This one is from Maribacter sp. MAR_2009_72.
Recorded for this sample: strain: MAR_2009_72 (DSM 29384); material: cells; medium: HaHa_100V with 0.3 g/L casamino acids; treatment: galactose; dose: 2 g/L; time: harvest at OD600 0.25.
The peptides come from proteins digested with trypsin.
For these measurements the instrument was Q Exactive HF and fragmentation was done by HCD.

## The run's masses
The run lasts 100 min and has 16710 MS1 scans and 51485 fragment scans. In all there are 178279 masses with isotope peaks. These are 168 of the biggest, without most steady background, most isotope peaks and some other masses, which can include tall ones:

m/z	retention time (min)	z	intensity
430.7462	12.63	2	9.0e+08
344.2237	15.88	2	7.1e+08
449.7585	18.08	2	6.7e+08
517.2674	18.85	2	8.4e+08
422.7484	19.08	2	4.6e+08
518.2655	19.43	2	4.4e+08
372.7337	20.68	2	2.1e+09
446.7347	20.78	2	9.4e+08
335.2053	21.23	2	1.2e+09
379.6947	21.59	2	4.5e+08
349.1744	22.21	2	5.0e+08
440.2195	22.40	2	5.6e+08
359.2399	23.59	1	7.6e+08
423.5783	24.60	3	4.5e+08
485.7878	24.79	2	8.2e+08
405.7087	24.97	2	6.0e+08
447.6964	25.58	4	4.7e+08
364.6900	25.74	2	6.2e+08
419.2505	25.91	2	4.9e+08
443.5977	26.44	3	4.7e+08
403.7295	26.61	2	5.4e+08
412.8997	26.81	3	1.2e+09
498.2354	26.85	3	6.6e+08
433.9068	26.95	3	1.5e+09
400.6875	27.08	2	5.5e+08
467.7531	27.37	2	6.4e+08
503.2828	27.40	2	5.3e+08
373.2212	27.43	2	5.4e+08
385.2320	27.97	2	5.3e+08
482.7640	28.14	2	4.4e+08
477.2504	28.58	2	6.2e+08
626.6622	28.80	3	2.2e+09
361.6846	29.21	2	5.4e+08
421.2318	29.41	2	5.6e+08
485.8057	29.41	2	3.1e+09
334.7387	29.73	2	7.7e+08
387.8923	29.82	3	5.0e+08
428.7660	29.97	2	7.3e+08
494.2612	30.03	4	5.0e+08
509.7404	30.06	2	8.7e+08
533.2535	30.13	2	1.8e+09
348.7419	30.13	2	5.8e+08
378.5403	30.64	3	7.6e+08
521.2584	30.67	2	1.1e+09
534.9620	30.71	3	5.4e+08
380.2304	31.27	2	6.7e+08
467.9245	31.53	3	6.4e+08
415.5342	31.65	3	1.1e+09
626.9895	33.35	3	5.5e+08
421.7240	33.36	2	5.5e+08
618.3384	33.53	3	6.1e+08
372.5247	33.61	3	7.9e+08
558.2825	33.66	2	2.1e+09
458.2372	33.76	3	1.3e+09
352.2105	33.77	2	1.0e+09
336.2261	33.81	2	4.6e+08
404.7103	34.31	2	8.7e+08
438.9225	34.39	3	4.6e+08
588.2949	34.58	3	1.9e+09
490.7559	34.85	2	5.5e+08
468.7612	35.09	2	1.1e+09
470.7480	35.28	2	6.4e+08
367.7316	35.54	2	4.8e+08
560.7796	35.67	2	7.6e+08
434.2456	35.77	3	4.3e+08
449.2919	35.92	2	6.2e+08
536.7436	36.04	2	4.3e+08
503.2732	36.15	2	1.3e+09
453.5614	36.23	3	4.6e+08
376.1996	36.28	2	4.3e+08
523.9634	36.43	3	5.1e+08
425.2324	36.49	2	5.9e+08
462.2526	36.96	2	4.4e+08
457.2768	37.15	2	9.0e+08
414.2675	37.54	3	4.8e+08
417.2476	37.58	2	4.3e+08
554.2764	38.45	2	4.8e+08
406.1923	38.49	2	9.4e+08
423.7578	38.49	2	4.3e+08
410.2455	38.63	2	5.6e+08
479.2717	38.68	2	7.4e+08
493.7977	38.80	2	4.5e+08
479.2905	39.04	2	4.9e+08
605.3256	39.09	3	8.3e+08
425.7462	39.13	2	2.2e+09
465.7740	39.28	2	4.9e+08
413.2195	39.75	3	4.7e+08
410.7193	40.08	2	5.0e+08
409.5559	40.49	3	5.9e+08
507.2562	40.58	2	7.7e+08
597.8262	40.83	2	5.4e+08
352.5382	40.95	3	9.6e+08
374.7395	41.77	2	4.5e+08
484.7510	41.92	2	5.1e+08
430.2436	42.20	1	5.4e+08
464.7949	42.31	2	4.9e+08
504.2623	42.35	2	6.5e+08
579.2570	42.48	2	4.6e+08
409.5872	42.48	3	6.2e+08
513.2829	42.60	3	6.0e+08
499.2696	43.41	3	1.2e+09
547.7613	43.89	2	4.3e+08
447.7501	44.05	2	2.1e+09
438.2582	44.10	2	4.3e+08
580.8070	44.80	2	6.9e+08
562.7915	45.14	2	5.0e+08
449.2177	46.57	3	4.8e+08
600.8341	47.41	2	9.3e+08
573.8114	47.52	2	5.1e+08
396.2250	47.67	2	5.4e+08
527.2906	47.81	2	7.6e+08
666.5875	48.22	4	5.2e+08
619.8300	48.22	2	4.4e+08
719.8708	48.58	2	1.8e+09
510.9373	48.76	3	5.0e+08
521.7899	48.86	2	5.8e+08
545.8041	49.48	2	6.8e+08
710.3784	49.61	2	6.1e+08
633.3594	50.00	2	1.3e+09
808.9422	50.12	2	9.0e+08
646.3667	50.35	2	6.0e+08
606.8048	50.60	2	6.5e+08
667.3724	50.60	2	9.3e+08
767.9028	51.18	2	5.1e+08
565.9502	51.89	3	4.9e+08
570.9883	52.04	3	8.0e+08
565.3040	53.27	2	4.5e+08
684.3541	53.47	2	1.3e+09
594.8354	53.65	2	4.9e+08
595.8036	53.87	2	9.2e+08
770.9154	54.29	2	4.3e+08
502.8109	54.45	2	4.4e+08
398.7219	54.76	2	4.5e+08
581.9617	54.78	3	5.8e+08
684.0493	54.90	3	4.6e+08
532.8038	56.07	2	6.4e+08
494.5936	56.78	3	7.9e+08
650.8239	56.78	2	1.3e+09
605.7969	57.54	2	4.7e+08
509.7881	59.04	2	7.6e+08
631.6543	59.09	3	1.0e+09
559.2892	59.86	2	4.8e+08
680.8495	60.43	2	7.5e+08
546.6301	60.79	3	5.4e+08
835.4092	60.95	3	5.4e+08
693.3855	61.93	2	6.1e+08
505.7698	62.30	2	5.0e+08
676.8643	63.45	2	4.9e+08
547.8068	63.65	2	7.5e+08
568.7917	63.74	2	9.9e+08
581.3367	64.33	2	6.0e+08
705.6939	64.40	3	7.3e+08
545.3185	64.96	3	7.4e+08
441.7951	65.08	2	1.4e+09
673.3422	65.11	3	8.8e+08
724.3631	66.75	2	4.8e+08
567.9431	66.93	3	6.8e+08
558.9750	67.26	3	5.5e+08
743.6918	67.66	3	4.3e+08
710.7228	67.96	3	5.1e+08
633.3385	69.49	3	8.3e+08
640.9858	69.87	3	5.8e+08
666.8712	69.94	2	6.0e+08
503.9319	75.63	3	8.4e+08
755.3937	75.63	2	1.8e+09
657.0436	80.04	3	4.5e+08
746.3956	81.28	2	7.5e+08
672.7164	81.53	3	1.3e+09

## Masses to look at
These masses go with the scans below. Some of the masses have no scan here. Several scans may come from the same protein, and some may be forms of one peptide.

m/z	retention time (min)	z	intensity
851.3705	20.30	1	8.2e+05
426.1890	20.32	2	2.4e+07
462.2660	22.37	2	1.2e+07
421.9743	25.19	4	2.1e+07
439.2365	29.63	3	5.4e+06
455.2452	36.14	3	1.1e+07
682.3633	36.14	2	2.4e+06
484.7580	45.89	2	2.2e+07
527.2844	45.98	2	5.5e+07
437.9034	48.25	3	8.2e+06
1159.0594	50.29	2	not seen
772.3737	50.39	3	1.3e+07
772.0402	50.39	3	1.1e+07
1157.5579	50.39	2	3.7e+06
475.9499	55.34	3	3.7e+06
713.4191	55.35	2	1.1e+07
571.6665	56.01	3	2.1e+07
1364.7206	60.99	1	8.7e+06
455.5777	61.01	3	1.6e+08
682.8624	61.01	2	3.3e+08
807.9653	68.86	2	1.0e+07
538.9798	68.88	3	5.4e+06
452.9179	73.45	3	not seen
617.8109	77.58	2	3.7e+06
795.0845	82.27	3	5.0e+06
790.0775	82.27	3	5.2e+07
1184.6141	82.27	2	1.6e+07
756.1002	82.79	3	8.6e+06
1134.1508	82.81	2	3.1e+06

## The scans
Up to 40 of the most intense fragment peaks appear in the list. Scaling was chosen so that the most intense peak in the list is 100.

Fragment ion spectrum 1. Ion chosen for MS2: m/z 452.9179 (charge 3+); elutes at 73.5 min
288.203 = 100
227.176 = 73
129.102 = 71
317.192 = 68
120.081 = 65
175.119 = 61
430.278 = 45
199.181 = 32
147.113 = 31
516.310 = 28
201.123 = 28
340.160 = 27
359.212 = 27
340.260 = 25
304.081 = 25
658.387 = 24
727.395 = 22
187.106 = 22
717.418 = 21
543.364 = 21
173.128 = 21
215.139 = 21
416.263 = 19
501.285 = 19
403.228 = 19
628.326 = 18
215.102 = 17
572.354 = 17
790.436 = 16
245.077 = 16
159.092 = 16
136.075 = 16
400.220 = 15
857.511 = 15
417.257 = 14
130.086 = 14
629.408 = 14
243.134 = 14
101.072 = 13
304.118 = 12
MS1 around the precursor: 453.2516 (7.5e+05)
Plausible peptides: {"ELVDELDLIAAR": "very likely"}
Peak annotations:
317.192: y3
175.119: y1
430.278: y4
658.387: y6
543.364: y5
215.139: a2
243.134: b2

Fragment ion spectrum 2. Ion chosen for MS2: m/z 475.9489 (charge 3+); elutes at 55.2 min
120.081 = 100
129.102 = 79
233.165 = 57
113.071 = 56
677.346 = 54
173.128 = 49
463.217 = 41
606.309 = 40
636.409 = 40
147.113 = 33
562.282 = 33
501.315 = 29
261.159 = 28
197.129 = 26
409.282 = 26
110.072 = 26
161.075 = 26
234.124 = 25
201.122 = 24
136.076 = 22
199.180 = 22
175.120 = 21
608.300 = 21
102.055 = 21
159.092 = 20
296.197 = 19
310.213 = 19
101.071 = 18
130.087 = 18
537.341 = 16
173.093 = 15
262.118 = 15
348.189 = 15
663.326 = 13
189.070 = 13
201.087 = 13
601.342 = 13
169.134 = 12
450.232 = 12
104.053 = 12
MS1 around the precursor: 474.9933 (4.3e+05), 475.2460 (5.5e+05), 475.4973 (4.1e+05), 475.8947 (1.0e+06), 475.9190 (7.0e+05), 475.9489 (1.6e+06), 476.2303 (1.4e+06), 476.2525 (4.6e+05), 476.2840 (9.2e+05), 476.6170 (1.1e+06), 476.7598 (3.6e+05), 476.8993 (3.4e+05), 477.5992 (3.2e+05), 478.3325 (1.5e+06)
Plausible peptides: {"VPVIINIAEQTTK": "near certain"}
Peak annotations:
129.102: y1-H2O
677.346: y6
606.309: y5
636.409: b6
147.113: y1
197.129: b2
409.282: b4
102.055: E immonium
296.197: b3
310.213: int. PVI
101.071: Q immonium
130.087: y1-NH3
537.341: int. PVIIN
169.134: a2

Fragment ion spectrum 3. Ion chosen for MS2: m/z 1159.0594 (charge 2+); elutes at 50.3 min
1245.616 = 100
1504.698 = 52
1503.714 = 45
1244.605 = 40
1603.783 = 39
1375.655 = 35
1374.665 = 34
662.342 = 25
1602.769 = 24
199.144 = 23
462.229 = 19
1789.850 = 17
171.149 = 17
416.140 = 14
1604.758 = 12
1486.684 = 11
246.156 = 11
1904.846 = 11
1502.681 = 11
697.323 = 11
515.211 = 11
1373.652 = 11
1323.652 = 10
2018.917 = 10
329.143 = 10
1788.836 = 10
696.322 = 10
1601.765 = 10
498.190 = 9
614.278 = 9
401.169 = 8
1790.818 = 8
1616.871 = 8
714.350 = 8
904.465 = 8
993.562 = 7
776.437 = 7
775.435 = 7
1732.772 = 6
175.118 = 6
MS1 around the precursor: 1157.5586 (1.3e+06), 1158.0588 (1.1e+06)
Plausible peptides: {"VVVNDGEVEEPNEEISLSEAR at M+3": "very likely", "VVVN(+0.98)DGEVEEPNEEISLSEAR at M+2": "long shot"}
Peak annotations (first sequence):
1245.616: y11 M+1
1244.605: y11
1603.783: y14 M+2
1374.665: y12 M+1
662.342: y6
1602.769: y14 M+1
199.144: b2
462.229: y4
171.149: a2
416.140: int. NDGE
246.156: y2
1502.681: y13
697.323: b7-NH3 M+1
1373.652: y12
329.143: int. VND
696.322: b7-NH3
1601.765: y14
401.169: int. DGEV
904.465: y8
776.437: y7 M+1
775.435: y7
175.118: y1

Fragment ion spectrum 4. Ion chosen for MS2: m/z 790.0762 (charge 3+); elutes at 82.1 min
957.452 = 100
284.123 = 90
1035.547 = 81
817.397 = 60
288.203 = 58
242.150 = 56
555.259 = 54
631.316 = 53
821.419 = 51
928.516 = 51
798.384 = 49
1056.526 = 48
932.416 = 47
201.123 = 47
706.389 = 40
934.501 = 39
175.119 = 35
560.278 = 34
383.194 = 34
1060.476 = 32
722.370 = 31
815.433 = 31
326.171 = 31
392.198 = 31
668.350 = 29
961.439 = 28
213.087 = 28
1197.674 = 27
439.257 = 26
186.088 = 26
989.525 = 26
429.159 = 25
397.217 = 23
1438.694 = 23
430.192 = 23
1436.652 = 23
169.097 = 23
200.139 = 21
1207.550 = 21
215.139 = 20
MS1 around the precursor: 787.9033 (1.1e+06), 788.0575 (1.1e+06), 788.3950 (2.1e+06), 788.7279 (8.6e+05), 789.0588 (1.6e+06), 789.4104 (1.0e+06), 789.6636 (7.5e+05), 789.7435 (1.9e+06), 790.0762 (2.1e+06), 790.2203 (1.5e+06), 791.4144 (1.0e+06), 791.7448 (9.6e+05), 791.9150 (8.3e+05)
Plausible peptides: {"IQFTPDLLPADVVGTMIYNMK at M+2": "very likely"}
Peak annotations:
957.452: y8
284.123: int. PAD
242.150: b2
555.259: y4
928.516: b8
1056.526: y9
383.194: int. PADV
815.433: b7
326.171: int. PDL
392.198: y3
668.350: y5
439.257: int. PDLL
989.525: y18^2+
1438.694: y13

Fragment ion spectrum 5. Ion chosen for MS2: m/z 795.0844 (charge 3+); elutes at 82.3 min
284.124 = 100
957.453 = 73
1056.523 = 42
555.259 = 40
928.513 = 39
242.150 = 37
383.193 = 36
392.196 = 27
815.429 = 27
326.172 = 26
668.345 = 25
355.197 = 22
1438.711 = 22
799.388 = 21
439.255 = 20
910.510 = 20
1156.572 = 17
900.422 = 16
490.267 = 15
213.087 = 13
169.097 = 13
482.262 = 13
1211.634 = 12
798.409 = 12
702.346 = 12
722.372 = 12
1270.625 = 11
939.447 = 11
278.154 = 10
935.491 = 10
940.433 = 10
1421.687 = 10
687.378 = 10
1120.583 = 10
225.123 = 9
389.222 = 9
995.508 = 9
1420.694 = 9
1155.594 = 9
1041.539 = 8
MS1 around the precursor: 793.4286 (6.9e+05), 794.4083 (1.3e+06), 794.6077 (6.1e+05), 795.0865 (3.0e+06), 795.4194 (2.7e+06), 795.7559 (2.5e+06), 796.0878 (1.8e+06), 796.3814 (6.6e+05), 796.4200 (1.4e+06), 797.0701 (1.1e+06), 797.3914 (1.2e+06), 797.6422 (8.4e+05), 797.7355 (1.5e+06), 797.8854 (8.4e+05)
Plausible peptides: {"IQFTPDLLP(+15.99)ADVVGTMIYNMK at M+1": "very likely"}
Peak annotations:
957.453: y8
1056.523: y9
555.259: y4
928.513: b8
242.150: b2
392.196: y3
815.429: b7
326.172: int. PDL
668.345: y5
799.388: y6
439.255: int. PDLL
910.510: b8-H2O
490.267: b4
213.087: int. PD
798.409: b7-NH3
702.346: b6
1270.625: y11
939.447: y8-H2O
278.154: y2
940.433: y8-NH3
225.123: b2-NH3
389.222: b3
1155.594: y10

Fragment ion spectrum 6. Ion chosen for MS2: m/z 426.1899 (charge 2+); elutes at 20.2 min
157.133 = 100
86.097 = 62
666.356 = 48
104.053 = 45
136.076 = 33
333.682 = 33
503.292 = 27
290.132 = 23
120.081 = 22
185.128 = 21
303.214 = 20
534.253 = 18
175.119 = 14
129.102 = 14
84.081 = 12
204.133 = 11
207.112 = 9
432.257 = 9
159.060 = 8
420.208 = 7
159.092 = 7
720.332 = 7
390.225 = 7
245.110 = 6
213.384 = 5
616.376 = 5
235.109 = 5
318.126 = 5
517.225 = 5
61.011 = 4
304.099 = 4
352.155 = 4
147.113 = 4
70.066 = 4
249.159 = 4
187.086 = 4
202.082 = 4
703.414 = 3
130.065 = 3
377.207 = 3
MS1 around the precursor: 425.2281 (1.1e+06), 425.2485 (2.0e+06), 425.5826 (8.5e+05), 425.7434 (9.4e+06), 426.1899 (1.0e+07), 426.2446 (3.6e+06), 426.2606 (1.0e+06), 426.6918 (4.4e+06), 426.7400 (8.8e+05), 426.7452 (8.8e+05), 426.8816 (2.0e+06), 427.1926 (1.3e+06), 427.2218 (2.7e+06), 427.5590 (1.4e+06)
Plausible peptides: {"MWNSEGK": "near certain"}
Peak annotations:
104.053: M immonium
290.132: a2
534.253: y5
129.102: y1-H2O
84.081: K-NH3 immonium
204.133: y2
420.208: y4
159.092: W immonium
720.332: y6
318.126: b2
517.225: y5-NH3
352.155: y6-NH3^2+
147.113: y1

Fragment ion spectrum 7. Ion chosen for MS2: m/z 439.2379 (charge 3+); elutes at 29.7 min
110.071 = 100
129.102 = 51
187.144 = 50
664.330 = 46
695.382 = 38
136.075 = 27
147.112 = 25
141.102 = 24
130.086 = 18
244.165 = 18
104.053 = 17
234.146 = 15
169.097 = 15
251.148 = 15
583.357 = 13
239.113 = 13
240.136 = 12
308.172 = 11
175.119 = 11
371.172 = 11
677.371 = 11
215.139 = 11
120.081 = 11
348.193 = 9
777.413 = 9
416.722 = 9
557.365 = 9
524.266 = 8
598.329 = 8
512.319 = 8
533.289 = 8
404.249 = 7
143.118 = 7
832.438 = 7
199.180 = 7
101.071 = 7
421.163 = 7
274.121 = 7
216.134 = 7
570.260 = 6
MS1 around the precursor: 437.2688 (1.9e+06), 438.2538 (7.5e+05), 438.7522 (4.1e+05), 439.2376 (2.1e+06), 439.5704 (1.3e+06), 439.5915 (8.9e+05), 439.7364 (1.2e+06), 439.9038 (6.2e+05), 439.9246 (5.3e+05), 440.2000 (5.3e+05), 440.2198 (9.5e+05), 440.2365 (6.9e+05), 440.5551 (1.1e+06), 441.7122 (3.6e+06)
Plausible peptides: {"PAAMLHPNIHSK": "near certain"}
Peak annotations:
110.071: H immonium
129.102: y1-H2O
695.382: y6
147.112: y1
141.102: a2
130.086: y1-NH3
104.053: M immonium
234.146: y2
169.097: b2
251.148: int. LH
240.136: b3
371.172: b4
677.371: y6-H2O
348.193: y6^2+
416.722: y7^2+
598.329: y5
832.438: y7
274.121: int. AAM
216.134: y2-H2O

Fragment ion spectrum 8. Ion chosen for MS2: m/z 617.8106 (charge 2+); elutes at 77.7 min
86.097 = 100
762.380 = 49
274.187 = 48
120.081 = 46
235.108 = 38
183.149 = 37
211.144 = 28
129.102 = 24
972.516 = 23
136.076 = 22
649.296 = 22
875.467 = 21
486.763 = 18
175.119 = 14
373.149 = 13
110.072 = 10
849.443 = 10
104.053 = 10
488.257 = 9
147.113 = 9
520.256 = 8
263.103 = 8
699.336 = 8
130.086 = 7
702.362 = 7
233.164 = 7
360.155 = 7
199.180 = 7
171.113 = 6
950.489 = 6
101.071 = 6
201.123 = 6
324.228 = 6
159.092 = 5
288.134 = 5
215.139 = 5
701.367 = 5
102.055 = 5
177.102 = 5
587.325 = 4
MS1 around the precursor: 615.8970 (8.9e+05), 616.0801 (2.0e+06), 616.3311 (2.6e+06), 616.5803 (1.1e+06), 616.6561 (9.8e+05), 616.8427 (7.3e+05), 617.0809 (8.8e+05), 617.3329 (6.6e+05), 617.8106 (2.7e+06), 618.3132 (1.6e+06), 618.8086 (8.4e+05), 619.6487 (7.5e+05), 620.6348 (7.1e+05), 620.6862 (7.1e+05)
Plausible peptides: {"DFPLLEMDVR": "near certain"}
Peak annotations:
86.097: L/I immonium
762.380: y6
274.187: y2
120.081: F immonium
235.108: a2
183.149: int. PL-CO
211.144: int. PL
972.516: y8
649.296: y5
875.467: y7
486.763: y8^2+
175.119: y1
104.053: M immonium
520.256: y4
263.103: b2
699.336: int. PLLEMD
360.155: b3
324.228: int. PLL
102.055: E immonium

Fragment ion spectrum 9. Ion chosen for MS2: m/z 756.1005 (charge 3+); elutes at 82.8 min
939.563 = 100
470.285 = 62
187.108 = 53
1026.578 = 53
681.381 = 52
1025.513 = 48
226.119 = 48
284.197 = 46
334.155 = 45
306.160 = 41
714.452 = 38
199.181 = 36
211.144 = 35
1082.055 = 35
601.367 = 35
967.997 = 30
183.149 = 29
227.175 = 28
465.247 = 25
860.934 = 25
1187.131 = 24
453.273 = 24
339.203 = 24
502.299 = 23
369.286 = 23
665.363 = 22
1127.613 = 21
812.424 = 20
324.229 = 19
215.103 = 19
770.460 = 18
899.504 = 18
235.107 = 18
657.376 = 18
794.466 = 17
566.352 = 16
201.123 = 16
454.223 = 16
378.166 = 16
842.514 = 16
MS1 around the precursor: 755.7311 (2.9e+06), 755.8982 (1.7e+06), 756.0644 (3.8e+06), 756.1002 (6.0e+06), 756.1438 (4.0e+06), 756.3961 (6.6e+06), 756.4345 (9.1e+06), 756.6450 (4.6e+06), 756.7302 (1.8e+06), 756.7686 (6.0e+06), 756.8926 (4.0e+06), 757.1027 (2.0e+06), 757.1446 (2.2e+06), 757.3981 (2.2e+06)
Plausible peptides: {"WFLPLLELDISPQLVQNIK": "near certain"}
Peak annotations:
939.563: y8
470.285: y8^2+
681.381: int. PLLELD
334.155: b2
306.160: a2
714.452: y6
601.367: y5
453.273: int. PLLE
339.203: int. PQL
502.299: y4
1127.613: b9
324.229: int. LPL
770.460: b6
899.504: b7
657.376: b5
566.352: int. PLLEL
842.514: y7

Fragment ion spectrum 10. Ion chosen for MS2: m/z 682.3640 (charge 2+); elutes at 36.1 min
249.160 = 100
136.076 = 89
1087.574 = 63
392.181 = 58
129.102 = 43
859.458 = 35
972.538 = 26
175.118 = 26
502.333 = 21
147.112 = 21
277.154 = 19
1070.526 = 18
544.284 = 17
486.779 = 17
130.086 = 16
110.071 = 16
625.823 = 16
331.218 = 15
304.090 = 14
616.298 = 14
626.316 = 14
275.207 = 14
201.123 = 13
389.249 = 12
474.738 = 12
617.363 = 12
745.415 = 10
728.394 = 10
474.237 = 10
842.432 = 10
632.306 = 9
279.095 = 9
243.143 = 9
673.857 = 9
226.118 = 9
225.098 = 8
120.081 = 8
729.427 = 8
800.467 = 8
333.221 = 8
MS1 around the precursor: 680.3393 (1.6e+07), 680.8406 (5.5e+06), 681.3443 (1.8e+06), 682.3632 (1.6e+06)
Plausible peptides: {"LYDLNQDLNKK": "near certain"}
Peak annotations:
249.160: a2
136.076: Y immonium
1087.574: y9
392.181: b3
129.102: y1-H2O
859.458: y7
972.538: y8
502.333: y4
147.112: y1
277.154: b2
544.284: y9^2+
486.779: y8^2+
130.086: y1-NH3
625.823: y10^2+
275.207: y2
389.249: y3
617.363: y5
745.415: y6
728.394: y6-NH3
842.432: y7-NH3
279.095: int. YD
243.143: int. NK
673.857: p-NH3^2+

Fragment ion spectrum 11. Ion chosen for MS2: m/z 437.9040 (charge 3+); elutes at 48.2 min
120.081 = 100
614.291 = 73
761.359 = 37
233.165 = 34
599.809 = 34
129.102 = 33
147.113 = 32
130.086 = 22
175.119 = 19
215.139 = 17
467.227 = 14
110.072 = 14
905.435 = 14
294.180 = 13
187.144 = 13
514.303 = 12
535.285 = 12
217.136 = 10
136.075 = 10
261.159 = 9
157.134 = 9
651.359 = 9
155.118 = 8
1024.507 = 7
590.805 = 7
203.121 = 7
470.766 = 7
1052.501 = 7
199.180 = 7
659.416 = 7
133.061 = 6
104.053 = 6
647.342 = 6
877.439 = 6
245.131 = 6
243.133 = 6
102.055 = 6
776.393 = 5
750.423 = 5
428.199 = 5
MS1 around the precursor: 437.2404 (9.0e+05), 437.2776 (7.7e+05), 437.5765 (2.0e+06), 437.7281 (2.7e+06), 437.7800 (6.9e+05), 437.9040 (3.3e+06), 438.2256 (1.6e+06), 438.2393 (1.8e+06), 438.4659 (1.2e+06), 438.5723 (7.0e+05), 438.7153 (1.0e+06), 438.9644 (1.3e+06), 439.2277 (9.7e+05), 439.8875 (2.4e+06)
Plausible peptides: {"IEELRETFFK": "near certain"}
Peak annotations:
120.081: F immonium
599.809: y9^2+
129.102: y1-H2O
147.113: y1
130.086: y1-NH3
215.139: a2
294.180: y2
535.285: y8^2+
590.805: y9-H2O^2+
470.766: y7^2+
243.133: b2
102.055: E immonium

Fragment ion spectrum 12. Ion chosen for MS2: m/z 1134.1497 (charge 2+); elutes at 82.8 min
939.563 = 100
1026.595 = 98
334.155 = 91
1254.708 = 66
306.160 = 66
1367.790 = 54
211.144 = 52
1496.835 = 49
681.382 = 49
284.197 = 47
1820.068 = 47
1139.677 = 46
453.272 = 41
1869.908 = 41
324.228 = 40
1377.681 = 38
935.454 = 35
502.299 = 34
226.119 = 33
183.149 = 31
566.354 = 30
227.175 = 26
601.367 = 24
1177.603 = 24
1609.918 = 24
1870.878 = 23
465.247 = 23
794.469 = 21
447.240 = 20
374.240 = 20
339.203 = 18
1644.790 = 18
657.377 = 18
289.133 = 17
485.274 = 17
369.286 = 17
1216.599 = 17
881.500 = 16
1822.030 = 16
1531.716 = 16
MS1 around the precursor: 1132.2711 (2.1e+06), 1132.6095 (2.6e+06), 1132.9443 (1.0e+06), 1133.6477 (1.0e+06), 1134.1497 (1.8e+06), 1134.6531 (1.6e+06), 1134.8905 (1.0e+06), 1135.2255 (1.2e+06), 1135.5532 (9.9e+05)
Plausible peptides: {"WFLPLLELDISPQLVQNIK at M+1": "near certain"}
Peak annotations:
939.563: y8
1026.595: y9
334.155: b2
1254.708: y11
306.160: a2
1367.790: y12
211.144: int. LP
1496.835: y13
681.382: int. PLLELD
1820.068: y16
1139.677: y10
453.272: int. PLLE
324.228: int. LPL
502.299: y4
226.119: int. PQ
183.149: int. LP-CO
566.354: int. PLLEL
227.175: int. LL
601.367: y5
1609.918: y14
447.240: b3
374.240: y3
339.203: int. PQL
657.377: b5
485.274: y4-NH3
881.500: b7-H2O

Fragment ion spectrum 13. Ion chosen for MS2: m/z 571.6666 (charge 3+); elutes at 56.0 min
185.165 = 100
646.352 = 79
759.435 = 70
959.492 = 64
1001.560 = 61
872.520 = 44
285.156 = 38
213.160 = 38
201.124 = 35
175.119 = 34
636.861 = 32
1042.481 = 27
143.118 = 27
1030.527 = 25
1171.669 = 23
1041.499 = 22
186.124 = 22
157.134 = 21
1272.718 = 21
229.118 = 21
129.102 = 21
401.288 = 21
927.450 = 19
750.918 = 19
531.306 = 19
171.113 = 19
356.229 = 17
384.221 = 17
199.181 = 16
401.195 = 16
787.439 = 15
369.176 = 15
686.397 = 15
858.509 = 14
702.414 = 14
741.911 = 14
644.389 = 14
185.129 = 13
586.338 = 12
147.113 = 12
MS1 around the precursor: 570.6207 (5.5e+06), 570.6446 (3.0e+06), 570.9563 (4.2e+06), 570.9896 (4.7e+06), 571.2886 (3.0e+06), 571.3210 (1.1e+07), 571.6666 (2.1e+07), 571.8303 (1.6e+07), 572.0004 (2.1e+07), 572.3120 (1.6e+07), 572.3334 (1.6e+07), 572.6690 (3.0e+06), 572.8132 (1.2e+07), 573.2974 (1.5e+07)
Plausible peptides: {"IVEVTGIEGLEQLGKK": "near certain"}
Peak annotations:
185.165: a2
1001.560: y9
872.520: y8
213.160: b2
636.861: y12^2+
1171.669: y11
1272.718: y12
129.102: y1-H2O
750.918: y14^2+
686.397: y13^2+
702.414: y6
741.911: y14-H2O^2+
586.338: y11^2+
147.113: y1

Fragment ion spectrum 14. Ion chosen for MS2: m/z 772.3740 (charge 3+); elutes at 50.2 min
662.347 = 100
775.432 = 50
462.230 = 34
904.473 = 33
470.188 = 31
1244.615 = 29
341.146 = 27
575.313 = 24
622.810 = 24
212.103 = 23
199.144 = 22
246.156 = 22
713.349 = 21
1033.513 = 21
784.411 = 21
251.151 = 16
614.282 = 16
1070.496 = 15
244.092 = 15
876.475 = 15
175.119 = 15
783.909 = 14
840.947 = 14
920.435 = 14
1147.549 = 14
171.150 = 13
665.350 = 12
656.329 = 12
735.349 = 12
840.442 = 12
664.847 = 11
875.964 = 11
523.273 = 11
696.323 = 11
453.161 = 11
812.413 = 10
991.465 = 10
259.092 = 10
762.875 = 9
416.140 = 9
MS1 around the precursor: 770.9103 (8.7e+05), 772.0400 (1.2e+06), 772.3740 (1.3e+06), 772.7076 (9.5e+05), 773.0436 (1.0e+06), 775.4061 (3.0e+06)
Plausible peptides: {"VVVNDGEVEEPNEEISLSEAR at M+1": "near certain"}
Peak annotations:
662.347: y6
775.432: y7
462.230: y4
904.473: y8
470.188: int. EEPN
1244.615: y11
341.146: int. EPN
575.313: y5
622.810: y11^2+
212.103: int. PN
199.144: b2
246.156: y2
713.349: b7
1033.513: y9
1070.496: b10
244.092: int. NE
175.119: y1
1147.549: y10
171.150: a2
696.323: b7-NH3
812.413: b8
259.092: int. EE
416.140: int. NDGE

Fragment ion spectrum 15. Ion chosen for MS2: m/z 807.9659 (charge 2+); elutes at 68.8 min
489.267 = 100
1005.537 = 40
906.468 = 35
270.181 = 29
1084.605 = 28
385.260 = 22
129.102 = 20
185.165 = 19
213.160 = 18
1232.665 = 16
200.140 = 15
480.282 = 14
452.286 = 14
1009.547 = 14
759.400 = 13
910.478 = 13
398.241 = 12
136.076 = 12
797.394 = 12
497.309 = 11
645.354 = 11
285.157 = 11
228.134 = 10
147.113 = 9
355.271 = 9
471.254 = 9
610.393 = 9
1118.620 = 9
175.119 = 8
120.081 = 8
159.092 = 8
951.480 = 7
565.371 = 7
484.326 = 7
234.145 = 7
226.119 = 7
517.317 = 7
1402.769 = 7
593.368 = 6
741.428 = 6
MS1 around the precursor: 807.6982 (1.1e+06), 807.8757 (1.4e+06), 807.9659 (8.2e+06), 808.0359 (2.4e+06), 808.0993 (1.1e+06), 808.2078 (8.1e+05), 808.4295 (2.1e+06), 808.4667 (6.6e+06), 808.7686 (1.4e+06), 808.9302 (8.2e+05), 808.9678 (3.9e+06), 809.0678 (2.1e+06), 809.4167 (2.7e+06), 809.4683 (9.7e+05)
Plausible peptides: {"VLGLNIVFNGVPSASK": "near certain"}
Peak annotations:
489.267: y5
1005.537: y10
906.468: y9
270.181: b3
129.102: y1-H2O
185.165: a2
213.160: b2
1232.665: y12
200.140: int. LN-CO
480.282: b5-NH3
759.400: y8
398.241: int. LGLN
497.309: b5
645.354: y7
285.157: int. GLN
228.134: int. LN
147.113: y1
471.254: y5-H2O
610.393: b6
1118.620: y11
120.081: F immonium
234.145: y2
1402.769: y14
593.368: b6-NH3

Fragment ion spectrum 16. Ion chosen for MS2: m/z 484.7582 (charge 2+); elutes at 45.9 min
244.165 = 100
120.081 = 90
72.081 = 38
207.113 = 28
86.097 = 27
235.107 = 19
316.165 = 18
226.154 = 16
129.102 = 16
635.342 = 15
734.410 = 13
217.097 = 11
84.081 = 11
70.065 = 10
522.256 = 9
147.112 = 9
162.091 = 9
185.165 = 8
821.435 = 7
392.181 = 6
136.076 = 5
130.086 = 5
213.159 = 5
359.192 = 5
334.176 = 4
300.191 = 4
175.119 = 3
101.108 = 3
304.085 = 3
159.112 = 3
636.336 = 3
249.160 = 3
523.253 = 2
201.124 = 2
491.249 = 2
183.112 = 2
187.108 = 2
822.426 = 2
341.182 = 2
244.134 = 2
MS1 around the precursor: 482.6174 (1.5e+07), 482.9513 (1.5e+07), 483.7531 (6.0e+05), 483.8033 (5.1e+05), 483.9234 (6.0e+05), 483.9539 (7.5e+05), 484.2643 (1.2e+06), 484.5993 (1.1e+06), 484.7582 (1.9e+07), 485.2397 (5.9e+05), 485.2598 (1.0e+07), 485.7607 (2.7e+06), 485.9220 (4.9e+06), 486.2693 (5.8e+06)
Plausible peptides: {"FSVLYDPK": "near certain"}
Peak annotations:
244.165: y2
120.081: F immonium
72.081: V immonium
207.113: a2
86.097: L/I immonium
235.107: b2
316.165: b3-H2O
226.154: y2-H2O
129.102: y1-H2O
635.342: y5
734.410: y6
217.097: b2-H2O
84.081: K-NH3 immonium
70.065: P immonium
522.256: y4
147.112: y1
185.165: int. VL-CO
821.435: y7
392.181: int. LYD
136.076: Y immonium
130.086: y1-NH3
213.159: int. VL
359.192: y3
334.176: b3
300.191: int. SVL
101.108: K immonium
159.112: int. SV-CO
491.249: int. VLYD
187.108: int. SV
341.182: y3-H2O

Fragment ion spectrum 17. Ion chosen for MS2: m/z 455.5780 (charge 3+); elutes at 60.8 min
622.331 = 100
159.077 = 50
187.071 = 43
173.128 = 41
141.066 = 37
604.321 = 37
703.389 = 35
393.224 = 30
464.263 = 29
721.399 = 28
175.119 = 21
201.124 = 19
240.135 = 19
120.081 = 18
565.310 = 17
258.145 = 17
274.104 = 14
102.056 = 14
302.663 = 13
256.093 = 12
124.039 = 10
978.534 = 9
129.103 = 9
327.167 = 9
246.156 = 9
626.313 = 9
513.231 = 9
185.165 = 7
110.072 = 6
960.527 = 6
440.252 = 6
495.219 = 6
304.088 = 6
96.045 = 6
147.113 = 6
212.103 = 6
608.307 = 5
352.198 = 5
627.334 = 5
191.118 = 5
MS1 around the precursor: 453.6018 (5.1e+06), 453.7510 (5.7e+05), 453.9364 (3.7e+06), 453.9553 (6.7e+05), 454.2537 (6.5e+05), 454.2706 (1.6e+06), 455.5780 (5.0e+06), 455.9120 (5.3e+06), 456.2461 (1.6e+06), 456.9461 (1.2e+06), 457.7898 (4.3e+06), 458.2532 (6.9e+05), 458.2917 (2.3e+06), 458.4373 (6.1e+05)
Plausible peptides: {"GESLGSIVGTAFAR": "near certain"}
Peak annotations:
622.331: y6
159.077: a2
187.071: b2
173.128: int. SL-CO
604.321: y6-H2O
703.389: y7-H2O
393.224: y3
464.263: y4
721.399: y7
175.119: y1
201.124: int. SL
240.135: int. SLG-H2O
120.081: F immonium
565.310: y5
258.145: int. SLG
274.104: b3
102.056: E immonium
302.663: y6-H2O^2+
256.093: b3-H2O
978.534: y10
246.156: y2
626.313: b7-H2O
513.231: b6-H2O
960.527: y10-H2O
352.198: y7-H2O^2+

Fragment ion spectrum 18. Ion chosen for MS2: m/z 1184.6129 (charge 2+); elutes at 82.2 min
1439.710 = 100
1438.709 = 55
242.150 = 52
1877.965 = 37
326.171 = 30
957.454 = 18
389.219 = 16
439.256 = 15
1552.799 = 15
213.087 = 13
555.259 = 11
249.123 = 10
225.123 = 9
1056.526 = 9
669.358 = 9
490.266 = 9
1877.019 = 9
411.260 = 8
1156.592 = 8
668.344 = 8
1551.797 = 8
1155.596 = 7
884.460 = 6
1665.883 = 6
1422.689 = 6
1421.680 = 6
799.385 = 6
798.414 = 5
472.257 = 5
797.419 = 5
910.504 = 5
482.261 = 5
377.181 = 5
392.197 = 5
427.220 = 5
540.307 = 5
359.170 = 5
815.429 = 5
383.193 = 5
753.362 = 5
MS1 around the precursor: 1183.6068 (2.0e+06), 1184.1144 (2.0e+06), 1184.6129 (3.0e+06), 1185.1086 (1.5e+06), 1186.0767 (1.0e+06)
Plausible peptides: {"IQFTPDLLPADVVGTMIYNMK at M+2": "near certain"}
Peak annotations:
1439.710: y13 M+1
1438.709: y13
242.150: b2
326.171: int. PDL
957.454: y8
389.219: b3
439.256: int. PDLL
1552.799: y14 M+1
213.087: int. PD
555.259: y4
249.123: int. FT
225.123: b2-NH3
1056.526: y9
490.266: b4
1156.592: y10 M+1
668.344: y5
1551.797: y14
1155.596: y10
1422.689: y13-NH3 M+1
1421.680: y13-NH3
799.385: y6
472.257: b4-H2O
797.419: b7-H2O
910.504: b8-H2O
482.261: int. PADVV
377.181: int. QFT
392.197: y3
427.220: int. TPDL
359.170: int. QFT-H2O
815.429: b7
383.193: int. PADV

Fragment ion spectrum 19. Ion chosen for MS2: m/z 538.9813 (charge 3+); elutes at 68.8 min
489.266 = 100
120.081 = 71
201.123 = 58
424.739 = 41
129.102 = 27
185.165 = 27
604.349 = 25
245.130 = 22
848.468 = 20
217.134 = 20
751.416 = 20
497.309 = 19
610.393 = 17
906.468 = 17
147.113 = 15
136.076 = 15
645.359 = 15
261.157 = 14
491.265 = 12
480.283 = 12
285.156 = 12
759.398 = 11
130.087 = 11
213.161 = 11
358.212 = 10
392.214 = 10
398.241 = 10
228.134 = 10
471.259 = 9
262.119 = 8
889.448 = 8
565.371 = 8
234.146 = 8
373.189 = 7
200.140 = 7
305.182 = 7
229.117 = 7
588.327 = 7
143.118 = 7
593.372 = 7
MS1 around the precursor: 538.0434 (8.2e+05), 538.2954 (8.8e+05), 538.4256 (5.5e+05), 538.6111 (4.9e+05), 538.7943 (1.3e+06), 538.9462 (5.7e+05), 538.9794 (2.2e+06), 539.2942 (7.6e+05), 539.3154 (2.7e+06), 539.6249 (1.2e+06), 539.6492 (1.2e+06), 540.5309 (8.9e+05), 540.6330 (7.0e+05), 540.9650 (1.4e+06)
Same neutral mass as scan 15, at another charge and at about the same time. Recurring here: that scan's b5, b6, y1, y2, y5, y7, y8 and y9.
Plausible peptides: {"VLGLNIVFNGVPSASK": "near certain"}
Peak annotations:
489.266: y5
120.081: F immonium
129.102: y1-H2O
185.165: a2
497.309: b5
610.393: b6
906.468: y9
147.113: y1
645.359: y7
480.283: b5-NH3
285.156: int. GLN
759.398: y8
130.087: y1-NH3
213.161: b2
392.214: y4
398.241: int. LGLN
228.134: int. LN
471.259: y5-H2O
262.119: int. FN
889.448: y9-NH3
234.146: y2
200.140: int. LN-CO
305.182: y3
588.327: y6
593.372: b6-NH3
Probably co-isolated: DIPFLMVNK, charge 2, m/z 538.79; its peaks: b2 229.117, y2 261.157, y4 491.265, y5 604.349, y6 751.416, y7 848.468

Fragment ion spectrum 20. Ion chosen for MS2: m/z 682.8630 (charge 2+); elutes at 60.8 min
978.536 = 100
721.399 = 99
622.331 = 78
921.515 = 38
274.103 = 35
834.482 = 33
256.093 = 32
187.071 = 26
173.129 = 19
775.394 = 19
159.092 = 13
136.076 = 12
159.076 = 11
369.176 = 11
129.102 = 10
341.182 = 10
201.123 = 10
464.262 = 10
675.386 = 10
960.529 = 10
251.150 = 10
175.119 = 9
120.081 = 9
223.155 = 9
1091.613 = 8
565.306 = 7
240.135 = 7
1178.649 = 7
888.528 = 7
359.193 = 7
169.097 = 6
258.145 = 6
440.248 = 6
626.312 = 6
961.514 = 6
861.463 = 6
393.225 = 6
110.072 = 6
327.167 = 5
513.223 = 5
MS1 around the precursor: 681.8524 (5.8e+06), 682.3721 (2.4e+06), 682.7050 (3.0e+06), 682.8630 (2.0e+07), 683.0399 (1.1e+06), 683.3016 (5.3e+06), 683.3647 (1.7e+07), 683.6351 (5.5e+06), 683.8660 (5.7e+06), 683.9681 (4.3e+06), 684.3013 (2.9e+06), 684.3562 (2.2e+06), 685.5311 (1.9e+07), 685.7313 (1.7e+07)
The same neutral mass as scan 17, at another charge and at about the same time. Recurring here: that scan's b3, y1, y3, y4, y5, y6, y7 and y10.
Plausible peptides: {"GESLGSIVGTAFAR": "near certain"}
Peak annotations:
978.536: y10
721.399: y7
622.331: y6
921.515: y9
274.103: b3
834.482: y8
256.093: b3-H2O
187.071: b2
173.129: int. SL-CO
159.076: a2
369.176: b4-H2O
201.123: int. SL
464.262: y4
960.529: y10-H2O
175.119: y1
120.081: F immonium
1091.613: y11
565.306: y5
240.135: int. SLG-H2O
1178.649: y12
258.145: int. SLG
626.312: b7-H2O
961.514: y10-NH3
393.225: y3

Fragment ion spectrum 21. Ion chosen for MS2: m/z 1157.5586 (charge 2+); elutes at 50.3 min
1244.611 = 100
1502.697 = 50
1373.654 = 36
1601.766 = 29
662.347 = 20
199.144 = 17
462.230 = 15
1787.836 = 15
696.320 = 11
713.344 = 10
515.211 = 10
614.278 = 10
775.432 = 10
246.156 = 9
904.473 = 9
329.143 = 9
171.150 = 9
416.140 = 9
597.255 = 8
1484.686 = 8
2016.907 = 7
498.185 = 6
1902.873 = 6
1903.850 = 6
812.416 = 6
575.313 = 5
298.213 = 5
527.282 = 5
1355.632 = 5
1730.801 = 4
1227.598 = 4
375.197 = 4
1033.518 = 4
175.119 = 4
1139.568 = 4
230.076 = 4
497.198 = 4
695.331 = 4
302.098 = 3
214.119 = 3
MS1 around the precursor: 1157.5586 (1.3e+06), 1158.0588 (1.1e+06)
Plausible peptides: {"VVVNDGEVEEPNEEISLSEAR": "near certain"}
Peak annotations:
1244.611: y11
1502.697: y13
1373.654: y12
1601.766: y14
662.347: y6
199.144: b2
462.230: y4
1787.836: y16
696.320: b7-NH3
713.344: b7
775.432: y7
246.156: y2
904.473: y8
329.143: int. VND
171.150: a2
416.140: int. NDGE
1484.686: y13-H2O
2016.907: y18
1902.873: y17
812.416: b8
575.313: y5
298.213: b3
527.282: b5
1355.632: y12-H2O
1730.801: y15
375.197: y3
1033.518: y9
175.119: y1
230.076: int. ND
695.331: b7-H2O
302.098: int. DGE
214.119: int. VN

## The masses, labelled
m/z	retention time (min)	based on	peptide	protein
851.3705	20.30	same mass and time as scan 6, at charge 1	MWNSEGK	-
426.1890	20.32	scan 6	MWNSEGK	-
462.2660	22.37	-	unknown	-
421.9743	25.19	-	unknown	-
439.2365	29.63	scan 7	PAAMLHPNIHSK	-
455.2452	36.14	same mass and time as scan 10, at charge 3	LYDLNQDLNKK	-
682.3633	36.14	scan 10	LYDLNQDLNKK	-
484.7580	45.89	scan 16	FSVLYDPK	-
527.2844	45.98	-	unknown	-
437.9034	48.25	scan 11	IEELRETFFK	-
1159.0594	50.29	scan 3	VVVNDGEVEEPNEEISLSEAR at M+3	-
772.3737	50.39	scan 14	VVVNDGEVEEPNEEISLSEAR at M+1	-
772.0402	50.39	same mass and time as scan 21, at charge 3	VVVNDGEVEEPNEEISLSEAR	-
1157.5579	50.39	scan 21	VVVNDGEVEEPNEEISLSEAR	-
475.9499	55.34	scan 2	VPVIINIAEQTTK	4-hydroxy-tetrahydrodipicolinate synthase (A0ABY0UKT3)
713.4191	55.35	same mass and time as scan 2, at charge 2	VPVIINIAEQTTK	4-hydroxy-tetrahydrodipicolinate synthase (A0ABY0UKT3)
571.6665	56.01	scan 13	IVEVTGIEGLEQLGKK	-
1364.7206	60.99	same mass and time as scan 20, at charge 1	GESLGSIVGTAFAR	-
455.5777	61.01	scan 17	GESLGSIVGTAFAR	-
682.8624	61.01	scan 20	GESLGSIVGTAFAR	-
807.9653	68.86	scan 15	VLGLNIVFNGVPSASK	-
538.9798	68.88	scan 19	VLGLNIVFNGVPSASK	-
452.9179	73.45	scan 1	ELVDELDLIAAR	-
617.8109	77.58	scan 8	DFPLLEMDVR	-
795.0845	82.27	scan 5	IQFTPDLLP(+15.99)ADVVGTMIYNMK at M+1	-
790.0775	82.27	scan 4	IQFTPDLLPADVVGTMIYNMK at M+2	-
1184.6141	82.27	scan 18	IQFTPDLLPADVVGTMIYNMK at M+2	-
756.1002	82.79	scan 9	WFLPLLELDISPQLVQNIK	4-hydroxy-tetrahydrodipicolinate synthase (A0ABY0UKT3)
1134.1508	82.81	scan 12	WFLPLLELDISPQLVQNIK at M+1	4-hydroxy-tetrahydrodipicolinate synthase (A0ABY0UKT3)

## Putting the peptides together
- Scans 2, 9 and 12: 2 peptides of 4-hydroxy-tetrahydrodipicolinate synthase (SAMN05192545_2159, A0ABY0UKT3, Maribacter dokdonensis). These scans cover residues 74-86 and 238-256 of its 305 residues.